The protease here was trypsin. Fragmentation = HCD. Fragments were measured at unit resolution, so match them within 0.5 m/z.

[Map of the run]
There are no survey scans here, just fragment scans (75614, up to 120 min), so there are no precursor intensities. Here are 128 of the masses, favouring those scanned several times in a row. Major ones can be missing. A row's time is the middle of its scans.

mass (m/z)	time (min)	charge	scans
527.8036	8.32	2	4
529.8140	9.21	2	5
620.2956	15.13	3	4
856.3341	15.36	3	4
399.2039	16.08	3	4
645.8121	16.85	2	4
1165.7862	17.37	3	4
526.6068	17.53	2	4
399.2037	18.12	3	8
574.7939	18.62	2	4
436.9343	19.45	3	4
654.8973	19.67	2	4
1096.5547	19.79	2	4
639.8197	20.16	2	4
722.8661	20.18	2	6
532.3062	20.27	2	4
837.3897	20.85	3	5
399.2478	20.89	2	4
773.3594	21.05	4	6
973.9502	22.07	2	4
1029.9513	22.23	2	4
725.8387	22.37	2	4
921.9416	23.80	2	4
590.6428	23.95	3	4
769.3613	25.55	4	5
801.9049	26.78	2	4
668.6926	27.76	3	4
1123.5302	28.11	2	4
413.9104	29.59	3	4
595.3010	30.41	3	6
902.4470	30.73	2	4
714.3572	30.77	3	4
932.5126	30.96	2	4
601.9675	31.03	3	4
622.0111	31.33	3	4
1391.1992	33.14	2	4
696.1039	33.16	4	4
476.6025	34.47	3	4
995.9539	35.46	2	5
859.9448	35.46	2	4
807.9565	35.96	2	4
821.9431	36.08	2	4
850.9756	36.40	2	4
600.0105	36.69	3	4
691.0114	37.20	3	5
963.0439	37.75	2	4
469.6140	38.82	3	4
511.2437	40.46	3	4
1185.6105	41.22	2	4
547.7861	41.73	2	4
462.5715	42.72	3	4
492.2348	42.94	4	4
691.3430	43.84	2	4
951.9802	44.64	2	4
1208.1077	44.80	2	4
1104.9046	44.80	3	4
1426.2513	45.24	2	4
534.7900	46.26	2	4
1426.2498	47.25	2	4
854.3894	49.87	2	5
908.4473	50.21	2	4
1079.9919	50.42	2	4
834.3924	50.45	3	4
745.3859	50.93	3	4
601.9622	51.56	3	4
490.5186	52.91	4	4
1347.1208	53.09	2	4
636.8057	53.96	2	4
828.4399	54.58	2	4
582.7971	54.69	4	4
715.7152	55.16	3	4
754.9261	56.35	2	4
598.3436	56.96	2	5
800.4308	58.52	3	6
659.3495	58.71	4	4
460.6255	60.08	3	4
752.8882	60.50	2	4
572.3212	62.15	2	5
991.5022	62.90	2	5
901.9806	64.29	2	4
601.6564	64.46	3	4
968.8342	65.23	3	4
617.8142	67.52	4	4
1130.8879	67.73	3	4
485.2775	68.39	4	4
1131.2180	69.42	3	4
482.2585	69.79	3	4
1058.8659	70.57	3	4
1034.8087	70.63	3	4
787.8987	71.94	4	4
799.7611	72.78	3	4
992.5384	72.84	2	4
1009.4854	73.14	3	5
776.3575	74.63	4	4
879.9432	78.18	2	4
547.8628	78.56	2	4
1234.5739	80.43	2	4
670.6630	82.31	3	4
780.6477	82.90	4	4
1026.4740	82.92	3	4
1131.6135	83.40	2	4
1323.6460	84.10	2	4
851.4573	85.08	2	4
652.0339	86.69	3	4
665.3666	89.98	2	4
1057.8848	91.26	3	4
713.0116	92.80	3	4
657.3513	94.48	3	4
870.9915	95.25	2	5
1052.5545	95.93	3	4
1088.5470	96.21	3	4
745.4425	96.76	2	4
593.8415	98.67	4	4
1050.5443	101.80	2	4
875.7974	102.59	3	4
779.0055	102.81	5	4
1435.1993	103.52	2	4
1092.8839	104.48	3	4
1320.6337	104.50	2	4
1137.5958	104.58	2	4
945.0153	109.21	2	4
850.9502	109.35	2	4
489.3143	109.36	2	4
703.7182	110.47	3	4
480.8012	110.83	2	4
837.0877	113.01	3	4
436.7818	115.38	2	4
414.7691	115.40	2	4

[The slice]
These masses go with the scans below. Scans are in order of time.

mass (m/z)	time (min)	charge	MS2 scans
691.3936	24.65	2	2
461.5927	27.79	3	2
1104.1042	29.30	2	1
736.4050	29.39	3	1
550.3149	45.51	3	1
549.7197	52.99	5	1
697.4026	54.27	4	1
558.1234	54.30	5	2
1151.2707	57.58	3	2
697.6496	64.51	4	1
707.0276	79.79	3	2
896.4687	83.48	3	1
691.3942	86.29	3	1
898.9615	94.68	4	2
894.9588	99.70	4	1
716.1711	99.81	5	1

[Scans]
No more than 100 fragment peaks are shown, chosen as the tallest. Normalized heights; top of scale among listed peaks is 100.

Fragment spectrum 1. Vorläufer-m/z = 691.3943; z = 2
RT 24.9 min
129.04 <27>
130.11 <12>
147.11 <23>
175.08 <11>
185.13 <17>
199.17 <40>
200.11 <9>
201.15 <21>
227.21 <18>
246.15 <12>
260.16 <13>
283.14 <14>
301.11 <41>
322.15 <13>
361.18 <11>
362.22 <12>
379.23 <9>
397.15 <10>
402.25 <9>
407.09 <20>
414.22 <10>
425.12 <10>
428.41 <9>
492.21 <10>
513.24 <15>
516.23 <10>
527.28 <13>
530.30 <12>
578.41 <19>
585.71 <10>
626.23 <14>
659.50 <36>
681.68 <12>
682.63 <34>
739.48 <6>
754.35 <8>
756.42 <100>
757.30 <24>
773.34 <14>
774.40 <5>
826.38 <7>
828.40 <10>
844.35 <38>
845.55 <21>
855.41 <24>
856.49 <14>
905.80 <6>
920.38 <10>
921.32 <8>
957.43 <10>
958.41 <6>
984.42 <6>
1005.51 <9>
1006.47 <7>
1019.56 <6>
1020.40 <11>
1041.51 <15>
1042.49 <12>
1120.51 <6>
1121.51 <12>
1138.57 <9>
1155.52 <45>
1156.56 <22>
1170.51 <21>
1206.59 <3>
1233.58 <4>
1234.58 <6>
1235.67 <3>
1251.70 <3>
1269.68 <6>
Peak annotations:
175.08: y1
199.17: a2
227.21: b2
428.41: y8^2
513.24: y5-17
527.28: b5
530.30: y5
578.41: y11^2
626.23: b6
659.50: y6
682.63: p-18^2
739.48: y7-17
756.42: y7
757.30: y7 iso1
855.41: y8
856.49: y8 iso1
984.42: y9
1005.51: b10-17
1006.47: b10-17 iso1
1041.51: y10
1042.49: y10 iso1
1138.57: y11-17
1155.52: y11
1156.56: y11 iso1
1251.70: y12-17
Ranking:
  IINGEVPEGLKGR (99%)

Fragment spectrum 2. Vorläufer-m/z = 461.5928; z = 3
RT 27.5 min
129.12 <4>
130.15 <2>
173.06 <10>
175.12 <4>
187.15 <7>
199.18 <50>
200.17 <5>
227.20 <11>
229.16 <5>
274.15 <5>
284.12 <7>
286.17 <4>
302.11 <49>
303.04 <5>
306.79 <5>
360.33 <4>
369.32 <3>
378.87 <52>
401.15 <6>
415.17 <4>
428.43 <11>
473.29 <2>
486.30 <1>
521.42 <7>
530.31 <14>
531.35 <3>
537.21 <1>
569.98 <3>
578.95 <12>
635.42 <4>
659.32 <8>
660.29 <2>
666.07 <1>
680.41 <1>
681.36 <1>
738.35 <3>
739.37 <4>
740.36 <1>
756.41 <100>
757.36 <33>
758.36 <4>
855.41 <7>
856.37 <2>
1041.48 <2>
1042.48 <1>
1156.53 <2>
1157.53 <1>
Relative to scan 1, the neutral mass is about 0.98 Da heavier. The peaks in common include that scan's b2, y1, y5, y6, y7, y8, y8^2 and y10.
Peak annotations:
175.12: y1
199.18: a2
227.20: b2
360.33: y3
378.87: y7^2
428.43: y8^2
473.29: y4
521.42: y10^2
530.31: y5
531.35: y5 iso1
578.95: y11^2
635.42: y12^2
659.32: y6
660.29: y6 iso1
739.37: y7-17
740.36: y7-17 iso1
756.41: y7
757.36: y7 iso1
855.41: y8
856.37: y8 iso1
1041.48: y10
1042.48: y10 iso1
1156.53: y11
1157.53: y11 iso1
Ranking:
  IIN[Deamidated]GEVPEGLKGR (90%)

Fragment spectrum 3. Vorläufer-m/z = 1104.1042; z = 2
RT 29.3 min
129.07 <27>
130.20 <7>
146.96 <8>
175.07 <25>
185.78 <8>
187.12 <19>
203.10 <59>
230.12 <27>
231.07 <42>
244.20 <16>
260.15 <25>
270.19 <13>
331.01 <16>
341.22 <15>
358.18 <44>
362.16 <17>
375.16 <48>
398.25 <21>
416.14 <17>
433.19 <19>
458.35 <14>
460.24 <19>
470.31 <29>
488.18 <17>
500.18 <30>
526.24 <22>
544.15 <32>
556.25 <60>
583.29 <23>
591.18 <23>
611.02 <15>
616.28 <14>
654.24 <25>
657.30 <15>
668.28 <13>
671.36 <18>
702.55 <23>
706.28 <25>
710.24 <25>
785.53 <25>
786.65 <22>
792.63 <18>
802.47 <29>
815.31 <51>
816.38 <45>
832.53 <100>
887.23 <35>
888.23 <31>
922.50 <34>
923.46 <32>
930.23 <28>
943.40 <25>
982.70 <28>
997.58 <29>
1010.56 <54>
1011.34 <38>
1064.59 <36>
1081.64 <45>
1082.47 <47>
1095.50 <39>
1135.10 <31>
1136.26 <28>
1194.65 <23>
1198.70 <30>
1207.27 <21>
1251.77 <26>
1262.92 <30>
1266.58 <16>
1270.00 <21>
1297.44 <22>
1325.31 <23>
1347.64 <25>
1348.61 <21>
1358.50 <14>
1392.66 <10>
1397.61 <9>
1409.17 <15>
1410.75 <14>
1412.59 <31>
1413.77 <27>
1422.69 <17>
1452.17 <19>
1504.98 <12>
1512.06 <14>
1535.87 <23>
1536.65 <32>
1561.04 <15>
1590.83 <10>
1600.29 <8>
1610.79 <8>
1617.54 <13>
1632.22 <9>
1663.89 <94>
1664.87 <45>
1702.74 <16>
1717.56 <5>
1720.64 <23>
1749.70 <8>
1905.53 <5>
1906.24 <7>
Peak annotations:
129.07: y1-18
146.96: y1
187.12: b2
260.15: y2 or a3
270.19: b3-18
398.25: b4-18
416.14: b4
526.24: b5-18
544.15: b5
556.25: y5
657.30: y6
785.53: y7
832.53: y16^2
1010.56: y9
1064.59: y10-17
1081.64: y10
1194.65: y11
1266.58: a13
1422.69: b14 or y13
1663.89: y16
1664.87: y16 iso1
Ranking:
  SVTQQPGSEVIAPQKTPAQLK (99%)

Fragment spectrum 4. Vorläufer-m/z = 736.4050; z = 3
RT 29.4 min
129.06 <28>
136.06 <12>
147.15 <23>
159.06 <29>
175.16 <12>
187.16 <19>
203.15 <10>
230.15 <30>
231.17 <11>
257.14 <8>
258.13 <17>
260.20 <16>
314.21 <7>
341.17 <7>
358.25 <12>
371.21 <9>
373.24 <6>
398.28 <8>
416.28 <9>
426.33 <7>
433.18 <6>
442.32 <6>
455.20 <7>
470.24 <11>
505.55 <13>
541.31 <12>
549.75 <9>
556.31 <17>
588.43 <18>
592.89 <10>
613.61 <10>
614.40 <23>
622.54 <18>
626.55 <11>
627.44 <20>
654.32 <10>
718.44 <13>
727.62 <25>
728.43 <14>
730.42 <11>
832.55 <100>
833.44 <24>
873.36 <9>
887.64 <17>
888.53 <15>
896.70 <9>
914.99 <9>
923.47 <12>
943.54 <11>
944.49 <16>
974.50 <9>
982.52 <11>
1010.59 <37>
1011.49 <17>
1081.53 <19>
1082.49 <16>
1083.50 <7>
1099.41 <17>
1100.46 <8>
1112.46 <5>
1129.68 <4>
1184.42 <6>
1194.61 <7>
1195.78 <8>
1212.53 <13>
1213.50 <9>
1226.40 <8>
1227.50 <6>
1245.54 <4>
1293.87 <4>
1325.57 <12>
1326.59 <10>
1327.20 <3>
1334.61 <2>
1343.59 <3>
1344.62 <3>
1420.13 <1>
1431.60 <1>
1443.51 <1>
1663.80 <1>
The same neutral mass as scan 3, at another charge and at about the same time. The peaks in common include scan 3's b4, y1, y5, y9, y10, y11, y16 and y16^2.
Peak annotations:
129.06: y1-18
147.15: y1
159.06: a2
187.16: b2
230.15: y4^2
260.20: y2
371.21: y3-17
398.28: b4-18
416.28: b4
442.32: y4-17
541.31: y10^2
556.31: y5
730.42: p-18^3
832.55: y16^2
887.64: y17-18^2
896.70: y17^2
974.50: b19^2
1010.59: y9
1011.49: y9 iso1
1081.53: y10
1082.49: y10 iso1
1194.61: y11
1293.87: y12
1663.80: y16
Ranking:
  SVTQQPGSEVIAPQKTPAQLK (99%)

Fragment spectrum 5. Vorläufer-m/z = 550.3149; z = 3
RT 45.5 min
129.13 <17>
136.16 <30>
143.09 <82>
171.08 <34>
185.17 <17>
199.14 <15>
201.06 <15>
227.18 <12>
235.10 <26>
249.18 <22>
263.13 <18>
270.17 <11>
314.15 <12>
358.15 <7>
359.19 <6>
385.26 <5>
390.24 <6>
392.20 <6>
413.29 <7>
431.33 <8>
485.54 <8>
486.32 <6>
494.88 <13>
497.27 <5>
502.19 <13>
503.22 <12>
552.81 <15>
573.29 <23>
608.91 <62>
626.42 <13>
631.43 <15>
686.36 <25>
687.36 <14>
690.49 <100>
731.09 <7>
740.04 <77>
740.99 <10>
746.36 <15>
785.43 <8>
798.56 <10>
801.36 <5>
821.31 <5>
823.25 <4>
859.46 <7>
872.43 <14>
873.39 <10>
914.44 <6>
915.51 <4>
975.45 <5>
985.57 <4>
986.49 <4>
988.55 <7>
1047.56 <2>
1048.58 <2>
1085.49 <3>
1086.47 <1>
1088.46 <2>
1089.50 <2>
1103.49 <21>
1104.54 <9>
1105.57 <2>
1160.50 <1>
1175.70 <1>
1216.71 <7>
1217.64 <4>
Peak annotations:
143.09: a2
171.08: b2
270.17: b3
390.24: y3
494.88: y8^2
503.22: y4
608.91: y10^2
631.43: y5
690.49: y11^2
740.04: y12^2
746.36: y6
859.46: y7
988.55: y8
1085.49: y9-18
1086.47: y9-18 iso1
1103.49: y9
1104.54: y9 iso1
1216.71: y10
1217.64: y10 iso1
Ranking:
  GIVYIDEIDKISRK (99%)

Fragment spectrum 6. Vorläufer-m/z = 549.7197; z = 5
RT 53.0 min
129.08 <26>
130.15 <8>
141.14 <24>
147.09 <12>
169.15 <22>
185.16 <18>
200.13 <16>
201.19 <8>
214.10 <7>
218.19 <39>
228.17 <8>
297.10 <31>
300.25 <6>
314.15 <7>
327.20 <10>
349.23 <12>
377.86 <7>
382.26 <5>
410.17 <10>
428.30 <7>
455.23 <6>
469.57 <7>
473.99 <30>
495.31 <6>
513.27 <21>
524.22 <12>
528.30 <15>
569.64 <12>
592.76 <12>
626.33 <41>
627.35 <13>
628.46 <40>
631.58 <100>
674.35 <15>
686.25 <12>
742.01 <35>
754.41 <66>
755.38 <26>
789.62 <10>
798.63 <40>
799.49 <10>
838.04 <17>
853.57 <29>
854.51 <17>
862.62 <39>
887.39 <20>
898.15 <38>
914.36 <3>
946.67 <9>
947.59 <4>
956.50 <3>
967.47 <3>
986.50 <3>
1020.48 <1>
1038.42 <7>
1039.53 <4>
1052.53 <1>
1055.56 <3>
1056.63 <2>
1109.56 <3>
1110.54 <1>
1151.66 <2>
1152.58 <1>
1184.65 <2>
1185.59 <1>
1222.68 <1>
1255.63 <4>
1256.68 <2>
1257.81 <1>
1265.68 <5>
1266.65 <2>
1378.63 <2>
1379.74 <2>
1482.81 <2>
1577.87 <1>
Peak annotations:
129.08: y1-18
147.09: y1
200.13: a2 or y2-18
218.19: y2
228.17: b2
314.15: b6^2
327.20: b3
349.23: b7^2
377.86: b8^2
428.30: y4-18
495.31: b5-18
513.27: b5
528.30: y9^2
569.64: y15-18^3 or y15-17^3
592.76: y10^2
626.33: b6
627.35: b6 iso1
628.46: y11^2
631.58: y17^3 or b13^2
742.01: y13^2
754.41: b8
755.38: b8 iso1
789.62: y14-18^2
798.63: y14^2
853.57: b9 or y15-18^2
862.62: y15^2
898.15: y16^2
946.67: y17^2
956.50: y8
1055.56: y9
1056.63: y9 iso1
1184.65: y10
1185.59: y10 iso1
1255.63: y11
1256.68: y11 iso1
1482.81: y13
Ranking:
  KVVADIAGVPAQINIAEVRKPELDAK (99%)

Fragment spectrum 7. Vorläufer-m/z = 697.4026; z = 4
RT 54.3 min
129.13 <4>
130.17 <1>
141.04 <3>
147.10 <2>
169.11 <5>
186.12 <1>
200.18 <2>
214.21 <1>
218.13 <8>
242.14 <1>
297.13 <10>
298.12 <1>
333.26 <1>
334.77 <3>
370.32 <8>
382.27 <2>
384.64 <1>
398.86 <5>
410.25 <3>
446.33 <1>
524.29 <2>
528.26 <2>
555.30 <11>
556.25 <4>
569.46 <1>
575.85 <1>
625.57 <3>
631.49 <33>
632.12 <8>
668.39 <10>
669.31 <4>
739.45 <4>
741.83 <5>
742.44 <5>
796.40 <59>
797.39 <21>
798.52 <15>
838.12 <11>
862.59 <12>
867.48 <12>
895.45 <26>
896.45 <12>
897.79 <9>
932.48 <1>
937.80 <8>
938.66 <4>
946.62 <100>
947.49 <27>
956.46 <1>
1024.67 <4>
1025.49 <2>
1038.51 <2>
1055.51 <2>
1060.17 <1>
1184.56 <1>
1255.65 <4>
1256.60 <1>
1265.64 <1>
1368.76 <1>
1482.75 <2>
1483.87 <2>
Relative to scan 6, this peptide measures about 42.02 Da heavier. The peaks in common include scan 6's y2, y9^2, y11, y13, y13^2, y15^2, y16^2 and y17^2. Moved by the same mass, divided by the ion's charge: that scan's b5 to 555.30, b6 to 668.39, b6^2 to 334.77, b7^2 to 370.32, b8 to 796.40.
Peak annotations:
129.13: y1-18
147.10: y1
200.18: y2-18
218.13: y2
334.77: b6^2
370.32: b7^2
398.86: b8^2
528.26: y9^2
555.30: b5
556.25: b5 iso1
631.49: y17^3
668.39: b6
669.31: b6 iso1
739.45: b7
741.83: y13^2
796.40: b8
797.39: b8 iso1
862.59: y15^2
867.48: a9
895.45: b9
896.45: b9 iso1
897.79: y16^2
946.62: y17^2
1024.67: y19^2
1255.65: y11
1256.60: y11 iso1
1368.76: y12
1482.75: y13
1483.87: y13 iso1
Ranking:
  [Acetyl]-KVVADIAGVPAQINIAEVRKPELDAK (55%)
  K[Acetyl]VVADIAGVPAQINIAEVRKPELDAK (25%)

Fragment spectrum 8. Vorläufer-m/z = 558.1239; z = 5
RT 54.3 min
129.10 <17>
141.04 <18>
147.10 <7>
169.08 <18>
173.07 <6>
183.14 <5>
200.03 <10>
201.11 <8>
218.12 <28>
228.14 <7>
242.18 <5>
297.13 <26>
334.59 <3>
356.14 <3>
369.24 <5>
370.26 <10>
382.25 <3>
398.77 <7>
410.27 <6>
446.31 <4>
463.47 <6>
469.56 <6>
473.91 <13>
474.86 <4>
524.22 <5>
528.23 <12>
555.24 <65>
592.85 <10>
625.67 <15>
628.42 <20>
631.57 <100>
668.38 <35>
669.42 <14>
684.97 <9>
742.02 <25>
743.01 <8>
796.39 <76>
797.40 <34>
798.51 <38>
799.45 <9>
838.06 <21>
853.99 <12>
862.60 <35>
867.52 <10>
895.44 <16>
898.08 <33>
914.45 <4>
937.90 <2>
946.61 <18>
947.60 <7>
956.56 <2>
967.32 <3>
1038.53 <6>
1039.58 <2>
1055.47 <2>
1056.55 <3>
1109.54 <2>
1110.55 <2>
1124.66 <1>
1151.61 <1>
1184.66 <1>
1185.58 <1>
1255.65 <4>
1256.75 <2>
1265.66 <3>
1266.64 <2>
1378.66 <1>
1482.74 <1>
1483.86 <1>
Peak annotations: no assignments
Ranking: unidentified

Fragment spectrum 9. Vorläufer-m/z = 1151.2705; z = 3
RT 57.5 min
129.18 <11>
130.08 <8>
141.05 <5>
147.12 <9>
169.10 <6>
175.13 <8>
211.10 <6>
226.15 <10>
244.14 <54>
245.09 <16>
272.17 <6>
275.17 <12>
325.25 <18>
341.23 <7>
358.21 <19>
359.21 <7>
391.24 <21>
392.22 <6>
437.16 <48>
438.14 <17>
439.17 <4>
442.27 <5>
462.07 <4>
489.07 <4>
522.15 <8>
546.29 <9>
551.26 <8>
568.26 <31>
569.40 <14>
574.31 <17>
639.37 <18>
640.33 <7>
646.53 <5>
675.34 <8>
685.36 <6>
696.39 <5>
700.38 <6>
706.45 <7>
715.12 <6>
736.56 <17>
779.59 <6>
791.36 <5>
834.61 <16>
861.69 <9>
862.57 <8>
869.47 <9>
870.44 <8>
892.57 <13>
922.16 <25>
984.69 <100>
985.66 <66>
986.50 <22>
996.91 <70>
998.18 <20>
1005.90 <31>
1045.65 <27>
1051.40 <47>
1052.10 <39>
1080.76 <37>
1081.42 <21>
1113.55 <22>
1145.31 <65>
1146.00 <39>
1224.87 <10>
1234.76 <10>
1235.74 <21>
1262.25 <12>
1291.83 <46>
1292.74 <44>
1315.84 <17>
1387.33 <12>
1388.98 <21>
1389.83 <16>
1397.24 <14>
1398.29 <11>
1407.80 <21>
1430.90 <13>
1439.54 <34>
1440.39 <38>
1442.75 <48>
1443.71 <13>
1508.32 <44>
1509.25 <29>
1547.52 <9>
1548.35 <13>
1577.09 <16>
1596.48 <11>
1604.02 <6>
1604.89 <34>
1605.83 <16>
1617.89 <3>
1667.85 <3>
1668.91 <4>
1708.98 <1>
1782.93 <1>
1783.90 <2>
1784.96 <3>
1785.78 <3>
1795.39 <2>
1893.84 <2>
Peak annotations:
129.18: y1-18
147.12: y1
226.15: y2-18
244.14: y2
272.17: a2
341.23: y3-17
358.21: y3
437.16: b3
438.14: b3 iso1
546.29: a4
568.26: y5
569.40: y5 iso1
574.31: b4
639.37: y6
640.33: y6 iso1
675.34: b5
779.59: y14^2
869.47: y8
892.57: y16^2
1005.90: y26^3
1080.76: b17^2
1113.55: y28^3
1145.31: p-18^3
1235.74: b20^2
1291.83: y12
1292.74: y12 iso1
1315.84: y23^2
1430.90: y25-18^2
1439.54: y25^2
1442.75: b24^2
1508.32: y26^2
1577.09: y27^2
1604.89: b27^2
1783.90: y16
1784.96: y16 iso1
Ranking:
  IWHHTFYN[Deamidated]ELRVAPEEHPVLLTEAPLNPK (35%)
  IWHHTFYNELRVAPEEHPVLLTEAPLNPK as its M+1 isotope (10%)
  IWHHTFYNELRVAPEEHPVLLTEAPLN[Deamidated]PK (5%)

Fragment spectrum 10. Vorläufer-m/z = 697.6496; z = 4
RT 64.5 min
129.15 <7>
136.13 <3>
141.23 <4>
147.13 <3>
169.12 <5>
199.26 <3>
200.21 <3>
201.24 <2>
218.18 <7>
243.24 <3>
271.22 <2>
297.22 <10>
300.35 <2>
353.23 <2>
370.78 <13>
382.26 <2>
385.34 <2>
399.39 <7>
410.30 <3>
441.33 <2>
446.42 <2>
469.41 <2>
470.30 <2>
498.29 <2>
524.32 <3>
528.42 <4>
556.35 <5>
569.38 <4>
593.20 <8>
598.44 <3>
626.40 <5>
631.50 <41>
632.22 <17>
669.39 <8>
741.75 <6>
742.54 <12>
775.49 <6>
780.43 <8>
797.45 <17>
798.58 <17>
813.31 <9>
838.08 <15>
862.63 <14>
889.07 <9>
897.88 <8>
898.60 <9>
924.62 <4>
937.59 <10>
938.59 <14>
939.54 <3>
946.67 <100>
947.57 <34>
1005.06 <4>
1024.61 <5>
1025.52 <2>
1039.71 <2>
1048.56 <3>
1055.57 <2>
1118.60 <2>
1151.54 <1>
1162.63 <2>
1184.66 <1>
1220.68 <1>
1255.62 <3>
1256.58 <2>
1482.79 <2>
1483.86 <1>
Peak annotations:
129.15: y1-18
136.13: b2^2
147.13: y1
218.18: y2
243.24: a2
271.22: b2
370.78: b7^2
399.39: b8^2
441.33: b4
556.35: b5
631.50: y17^3
669.39: b6
780.43: b8-17
797.45: b8
813.31: b23-18^3
862.63: y15^2
889.07: y16-18^2
897.88: y16^2
937.59: y17-18^2
938.59: y8-18
946.67: y17^2
1024.61: y19^2
1055.57: y9
1162.63: b22-18^2
1184.66: y10
1255.62: y11
1256.58: y11 iso1
1482.79: y13
1483.86: y13 iso1
Ranking:
  [Carbamyl]-KVVADIAGVPAQINIAEVRKPELDAK (45%)
  K[Carbamyl]VVADIAGVPAQINIAEVRKPELDAK (40%)

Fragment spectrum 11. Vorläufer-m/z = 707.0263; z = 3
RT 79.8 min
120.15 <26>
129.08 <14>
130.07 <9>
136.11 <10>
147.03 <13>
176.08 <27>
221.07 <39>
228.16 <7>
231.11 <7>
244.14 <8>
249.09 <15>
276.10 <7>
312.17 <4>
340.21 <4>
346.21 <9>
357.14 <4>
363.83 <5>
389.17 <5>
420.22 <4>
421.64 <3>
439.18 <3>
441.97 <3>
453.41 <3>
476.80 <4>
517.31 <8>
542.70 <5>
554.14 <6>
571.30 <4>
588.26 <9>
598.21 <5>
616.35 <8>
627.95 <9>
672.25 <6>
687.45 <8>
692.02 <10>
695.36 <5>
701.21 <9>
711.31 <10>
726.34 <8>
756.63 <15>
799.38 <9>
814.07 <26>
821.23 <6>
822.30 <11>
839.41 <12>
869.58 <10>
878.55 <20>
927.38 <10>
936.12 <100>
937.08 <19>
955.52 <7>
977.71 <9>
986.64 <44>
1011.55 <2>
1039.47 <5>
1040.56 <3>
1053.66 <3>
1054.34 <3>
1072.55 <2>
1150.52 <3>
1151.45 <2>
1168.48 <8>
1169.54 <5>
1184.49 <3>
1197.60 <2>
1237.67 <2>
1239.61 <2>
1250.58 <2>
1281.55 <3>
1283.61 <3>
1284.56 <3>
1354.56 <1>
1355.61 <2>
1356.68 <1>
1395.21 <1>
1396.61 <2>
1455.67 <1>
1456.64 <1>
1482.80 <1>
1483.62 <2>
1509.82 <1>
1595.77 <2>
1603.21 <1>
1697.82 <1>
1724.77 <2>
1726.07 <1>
Peak annotations:
120.15: F immonium
129.08: y1-18
147.03: y1
221.07: a2
231.11: b2-18
249.09: b2
276.10: y2
346.21: b3-18
389.17: y3
517.31: y4
571.30: y5-17
588.26: y5
627.95: y11^2
687.45: y6
692.02: y12^2
701.21: p-18^3
756.63: y13^2
814.07: y14^2
869.58: y15-18^2
878.55: y15^2
927.38: y16-18^2 or y16-17^2
936.12: y16^2
977.71: y17-18^2
986.64: y17^2
Ranking:
  FTDEDEQGLRQLVAQLEK (99%)

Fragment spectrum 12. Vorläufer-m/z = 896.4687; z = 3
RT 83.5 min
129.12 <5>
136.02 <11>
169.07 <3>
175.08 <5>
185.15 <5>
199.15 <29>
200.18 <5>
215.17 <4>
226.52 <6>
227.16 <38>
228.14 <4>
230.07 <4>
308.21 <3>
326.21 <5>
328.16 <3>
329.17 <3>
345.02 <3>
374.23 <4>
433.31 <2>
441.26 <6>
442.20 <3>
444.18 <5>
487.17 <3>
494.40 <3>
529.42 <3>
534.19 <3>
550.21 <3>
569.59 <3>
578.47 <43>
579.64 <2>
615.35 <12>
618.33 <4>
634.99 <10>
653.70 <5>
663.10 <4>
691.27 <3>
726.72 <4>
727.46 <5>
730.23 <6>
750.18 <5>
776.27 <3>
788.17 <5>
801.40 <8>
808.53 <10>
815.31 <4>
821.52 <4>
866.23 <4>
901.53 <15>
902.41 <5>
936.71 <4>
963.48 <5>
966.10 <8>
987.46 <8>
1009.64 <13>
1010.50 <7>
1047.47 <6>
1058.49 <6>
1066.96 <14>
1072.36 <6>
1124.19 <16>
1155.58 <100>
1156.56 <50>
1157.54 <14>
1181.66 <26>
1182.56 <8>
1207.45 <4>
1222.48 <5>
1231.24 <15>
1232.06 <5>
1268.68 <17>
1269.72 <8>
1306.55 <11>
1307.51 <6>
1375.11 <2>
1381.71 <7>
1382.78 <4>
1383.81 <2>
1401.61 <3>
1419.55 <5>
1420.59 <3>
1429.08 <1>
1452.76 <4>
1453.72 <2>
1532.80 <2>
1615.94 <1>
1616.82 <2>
Peak annotations:
136.02: Y immonium
175.08: y1
199.15: a2
227.16: b2
326.21: b3
374.23: y3
441.26: b4
487.17: y4
578.47: y11^2
615.35: y5
634.99: y12^2
653.70: b12^2
691.27: y13^2
801.40: y7
808.53: y15^2
901.53: y17^2
966.10: y18^2
987.46: y9
1009.64: y19^2
1066.96: y20^2
1072.36: b10
1124.19: y21^2
1155.58: y11
1156.56: y11 iso1
1181.66: y22^2
1207.45: a11
1231.24: y23^2
1268.68: y12
1269.72: y12 iso1
1306.55: b12
1307.51: b12 iso1
1381.71: y13
1382.78: y13 iso1
1401.61: b13-18
1419.55: b13
1420.59: b13 iso1
1452.76: y14
1453.72: y14 iso1
1532.80: b14
1615.94: y15
Ranking:
  LLVDNN[Deamidated]SEGEYAIIPASVADKIAQR (75%)
  LLVDN[Deamidated]NSEGEYAIIPASVADKIAQR (20%)

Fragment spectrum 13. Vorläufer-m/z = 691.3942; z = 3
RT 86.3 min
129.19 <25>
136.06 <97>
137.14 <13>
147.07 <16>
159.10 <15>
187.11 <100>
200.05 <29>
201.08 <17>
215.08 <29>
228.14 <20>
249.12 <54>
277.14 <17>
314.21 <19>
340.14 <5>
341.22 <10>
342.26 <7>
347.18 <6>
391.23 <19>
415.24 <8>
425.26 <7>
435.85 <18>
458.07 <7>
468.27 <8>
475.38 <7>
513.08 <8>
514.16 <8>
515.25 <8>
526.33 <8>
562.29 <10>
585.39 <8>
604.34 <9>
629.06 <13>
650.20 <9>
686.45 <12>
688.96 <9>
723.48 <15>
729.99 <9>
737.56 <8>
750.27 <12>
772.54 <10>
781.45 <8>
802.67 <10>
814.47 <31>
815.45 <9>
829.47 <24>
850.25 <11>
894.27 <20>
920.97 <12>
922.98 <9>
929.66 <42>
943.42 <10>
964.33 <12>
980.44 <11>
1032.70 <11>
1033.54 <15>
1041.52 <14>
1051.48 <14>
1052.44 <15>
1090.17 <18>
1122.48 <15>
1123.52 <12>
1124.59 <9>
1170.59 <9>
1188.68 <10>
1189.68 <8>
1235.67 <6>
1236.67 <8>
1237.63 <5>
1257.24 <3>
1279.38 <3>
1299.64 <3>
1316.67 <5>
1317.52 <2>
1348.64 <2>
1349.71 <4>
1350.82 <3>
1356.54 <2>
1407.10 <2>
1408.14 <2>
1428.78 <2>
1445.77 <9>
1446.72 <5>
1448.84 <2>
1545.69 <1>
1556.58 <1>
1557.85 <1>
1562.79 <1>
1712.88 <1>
Peak annotations:
147.07: y1
187.11: a2
215.08: b2
228.14: y2-18
347.18: y3
415.24: b4
475.38: y4
604.34: y5
723.48: y12^2
814.47: y7
815.45: y7 iso1
829.47: y14^2
894.27: y15^2
929.66: y16^2
1041.52: y9
1188.68: y10
1189.68: y10 iso1
1299.64: y11-17
1316.67: y11
1317.52: y11 iso1
1445.77: y12
1446.72: y12 iso1
Ranking:
  TIAELVEQFNLPIEKTVK (99%)

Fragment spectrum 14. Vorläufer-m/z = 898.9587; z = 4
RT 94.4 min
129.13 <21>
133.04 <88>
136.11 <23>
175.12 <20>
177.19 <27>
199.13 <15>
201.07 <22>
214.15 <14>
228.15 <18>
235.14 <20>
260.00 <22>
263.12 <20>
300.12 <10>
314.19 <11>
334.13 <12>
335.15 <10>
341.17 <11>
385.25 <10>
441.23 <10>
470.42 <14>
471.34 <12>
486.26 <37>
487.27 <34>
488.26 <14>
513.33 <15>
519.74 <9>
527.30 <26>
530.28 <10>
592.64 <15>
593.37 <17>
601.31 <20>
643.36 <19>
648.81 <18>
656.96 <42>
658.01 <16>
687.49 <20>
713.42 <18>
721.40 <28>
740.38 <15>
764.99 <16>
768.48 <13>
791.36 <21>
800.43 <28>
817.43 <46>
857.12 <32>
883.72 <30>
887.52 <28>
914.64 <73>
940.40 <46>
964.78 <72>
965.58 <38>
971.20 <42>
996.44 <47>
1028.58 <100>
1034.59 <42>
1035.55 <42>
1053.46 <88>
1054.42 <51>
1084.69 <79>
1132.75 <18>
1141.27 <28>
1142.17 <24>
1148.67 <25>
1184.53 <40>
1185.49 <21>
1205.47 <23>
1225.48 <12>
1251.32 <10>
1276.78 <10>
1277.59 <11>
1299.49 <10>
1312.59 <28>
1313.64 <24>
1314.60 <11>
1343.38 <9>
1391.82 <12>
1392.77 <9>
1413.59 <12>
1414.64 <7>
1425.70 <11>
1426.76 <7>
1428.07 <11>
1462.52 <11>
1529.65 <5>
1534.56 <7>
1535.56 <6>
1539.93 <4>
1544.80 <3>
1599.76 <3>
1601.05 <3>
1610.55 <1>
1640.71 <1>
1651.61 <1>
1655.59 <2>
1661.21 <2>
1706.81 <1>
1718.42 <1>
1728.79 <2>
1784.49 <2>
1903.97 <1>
Peak annotations:
129.13: y1-18
201.07: b2
314.19: b3
385.25: b4
487.27: y4
488.26: y4 iso1
527.30: b10^2
656.96: b12^2
713.42: b13^2
721.40: y6
764.99: y13^2
800.43: y14^2
857.12: y15^2
883.72: b16^2
914.64: y16^2
940.40: b9
971.20: y17^2
1053.46: b10
1054.42: b10 iso1
1084.69: y19^2
1141.27: y20^2
1184.53: b11
1185.49: b11 iso1
1205.47: y21^2
1312.59: b12
1313.64: b12 iso1
1391.82: y24^2
1413.59: y12
1414.64: y12 iso1
1425.70: b13
1426.76: b13 iso1
1544.80: b28-18^2
1599.76: y14
Ranking:
  SLIAGHMTEIMQLLNLDLADDSLM[Oxidation]ETPHRIAK (98%)

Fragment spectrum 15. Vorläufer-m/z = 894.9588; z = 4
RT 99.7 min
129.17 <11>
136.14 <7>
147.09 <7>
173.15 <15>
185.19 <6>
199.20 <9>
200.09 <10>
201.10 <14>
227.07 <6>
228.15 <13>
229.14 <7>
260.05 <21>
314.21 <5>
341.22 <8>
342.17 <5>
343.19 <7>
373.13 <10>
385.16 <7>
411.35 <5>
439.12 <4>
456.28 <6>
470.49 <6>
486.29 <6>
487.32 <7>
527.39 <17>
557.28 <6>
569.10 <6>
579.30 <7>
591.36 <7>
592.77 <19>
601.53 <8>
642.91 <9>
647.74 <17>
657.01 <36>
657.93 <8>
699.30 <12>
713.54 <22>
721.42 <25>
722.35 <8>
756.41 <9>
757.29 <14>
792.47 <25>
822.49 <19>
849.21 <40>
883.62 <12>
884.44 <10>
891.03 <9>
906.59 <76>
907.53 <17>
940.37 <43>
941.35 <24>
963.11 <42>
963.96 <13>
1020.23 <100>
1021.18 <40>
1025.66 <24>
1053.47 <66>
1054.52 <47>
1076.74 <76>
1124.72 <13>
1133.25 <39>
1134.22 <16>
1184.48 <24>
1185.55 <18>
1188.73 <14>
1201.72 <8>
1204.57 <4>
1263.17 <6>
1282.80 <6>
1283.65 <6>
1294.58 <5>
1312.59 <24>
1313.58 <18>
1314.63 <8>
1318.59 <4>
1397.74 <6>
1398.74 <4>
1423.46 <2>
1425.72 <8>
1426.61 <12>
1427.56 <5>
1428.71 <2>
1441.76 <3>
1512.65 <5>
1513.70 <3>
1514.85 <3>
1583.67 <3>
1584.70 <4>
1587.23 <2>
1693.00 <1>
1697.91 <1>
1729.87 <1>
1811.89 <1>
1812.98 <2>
Compared with scan 14, this peptide measures about 16.00 Da lighter. The peaks in common include scan 14's b11, b12, b12^2, b13, b13^2, b16^2, y4 and y6. Moved by the same mass, divided by the ion's charge: scan 14's y12 to 1397.74, y13^2 to 757.29, y14 to 1583.67, y15^2 to 849.21, y16^2 to 906.59.
Peak annotations:
147.09: y1
173.15: a2
200.09: y2-18
201.10: b2
385.16: b4
487.32: y4
527.39: b10^2
579.30: b6
592.77: b11^2
657.01: b12^2
699.30: y12^2
713.54: b13^2
721.42: y6
722.35: y6 iso1
757.29: y13^2
792.47: y14^2 or y21-18^3
822.49: y7
849.21: y15^2
883.62: b16^2
906.59: y16^2
940.37: b9
941.35: b9 iso1
963.11: y17^2
1020.23: y18^2
1053.47: b10
1054.52: b10 iso1
1076.74: y19^2
1133.25: y20^2
1184.48: b11
1185.55: b11 iso1
1294.58: b12-18
1312.59: b12
1397.74: y12
1398.74: y12 iso1
1425.72: b13
1512.65: y13
1513.70: y13 iso1
1583.67: y14
1584.70: y14 iso1
1811.89: y16
Ranking:
  SLIAGHMTEIMQLLNLDLADDSLMETPHRIAK (99%)

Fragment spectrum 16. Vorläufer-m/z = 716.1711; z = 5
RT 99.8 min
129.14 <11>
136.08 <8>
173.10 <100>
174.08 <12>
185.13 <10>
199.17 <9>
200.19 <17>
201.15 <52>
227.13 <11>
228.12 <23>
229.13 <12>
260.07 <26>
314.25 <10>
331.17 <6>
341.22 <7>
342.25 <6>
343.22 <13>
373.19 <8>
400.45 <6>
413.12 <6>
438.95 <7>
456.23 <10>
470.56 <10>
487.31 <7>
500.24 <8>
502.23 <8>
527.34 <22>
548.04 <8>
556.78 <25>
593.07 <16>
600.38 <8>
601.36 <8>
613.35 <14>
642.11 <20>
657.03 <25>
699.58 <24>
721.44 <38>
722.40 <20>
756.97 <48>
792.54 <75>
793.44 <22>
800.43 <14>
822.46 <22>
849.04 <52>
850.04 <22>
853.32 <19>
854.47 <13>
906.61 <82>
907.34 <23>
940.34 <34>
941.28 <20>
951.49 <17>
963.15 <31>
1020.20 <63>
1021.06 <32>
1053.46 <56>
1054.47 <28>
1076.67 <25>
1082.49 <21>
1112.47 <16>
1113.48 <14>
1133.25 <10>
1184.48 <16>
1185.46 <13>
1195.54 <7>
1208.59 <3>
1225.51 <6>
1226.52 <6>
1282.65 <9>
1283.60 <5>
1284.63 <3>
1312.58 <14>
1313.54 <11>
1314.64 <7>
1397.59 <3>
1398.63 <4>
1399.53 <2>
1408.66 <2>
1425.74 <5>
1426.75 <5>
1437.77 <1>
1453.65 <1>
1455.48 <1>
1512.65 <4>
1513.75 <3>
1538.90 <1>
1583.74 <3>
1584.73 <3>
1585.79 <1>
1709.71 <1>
Same neutral mass as scan 15, at another charge and at about the same time. Shared peaks include scan 15's y13^2, y14, y15^2, y16^2, y17^2, y18^2, y19^2 and y20^2.
Peak annotations:
129.14: y1-18
173.10: a2
200.19: y2-18
201.15: b2
314.25: b3
331.17: y3
487.31: y4
527.34: b10^2
593.07: b11^2
657.03: b12^2
699.58: y12^2
721.44: y6
722.40: y6 iso1
756.97: y13^2
792.54: y14^2
822.46: y7
849.04: y15^2
906.61: y16^2
940.34: b9
941.28: b9 iso1
951.49: y8
963.15: y17^2
1020.20: y18^2
1053.46: b10
1054.47: b10 iso1
1076.67: y19^2
1082.49: y9
1133.25: y20^2
1184.48: b11
1185.46: b11 iso1
1195.54: y10
1282.65: y11
1283.60: y11 iso1
1312.58: b12
1397.59: y12
1408.66: b13-17
1425.74: b13
1426.75: b13 iso1
1512.65: y13
1513.75: y13 iso1
1538.90: b14
1583.74: y14
1584.73: y14 iso1
Ranking:
  SLIAGHMTEIMQLLNLDLADDSLMETPHRIAK (99%)

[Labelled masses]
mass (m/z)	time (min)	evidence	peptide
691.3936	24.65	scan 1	IINGEVPEGLKGR
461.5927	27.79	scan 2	IIN[Deamidated]GEVPEGLKGR
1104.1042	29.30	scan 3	SVTQQPGSEVIAPQKTPAQLK
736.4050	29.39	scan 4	SVTQQPGSEVIAPQKTPAQLK
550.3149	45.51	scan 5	GIVYIDEIDKISRK
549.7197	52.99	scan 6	KVVADIAGVPAQINIAEVRKPELDAK
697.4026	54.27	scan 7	[Acetyl]-KVVADIAGVPAQINIAEVRKPELDAK (uncertain)
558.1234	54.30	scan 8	no label
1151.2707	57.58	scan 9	IWHHTFYN[Deamidated]ELRVAPEEHPVLLTEAPLNPK (only a guess)
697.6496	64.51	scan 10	[Carbamyl]-KVVADIAGVPAQINIAEVRKPELDAK (site uncertain)
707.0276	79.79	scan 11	FTDEDEQGLRQLVAQLEK
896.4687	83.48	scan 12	LLVDNN[Deamidated]SEGEYAIIPASVADKIAQR (site uncertain)
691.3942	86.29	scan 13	TIAELVEQFNLPIEKTVK
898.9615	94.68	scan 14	SLIAGHMTEIMQLLNLDLADDSLM[Oxidation]ETPHRIAK
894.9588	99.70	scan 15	SLIAGHMTEIMQLLNLDLADDSLMETPHRIAK
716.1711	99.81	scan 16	SLIAGHMTEIMQLLNLDLADDSLMETPHRIAK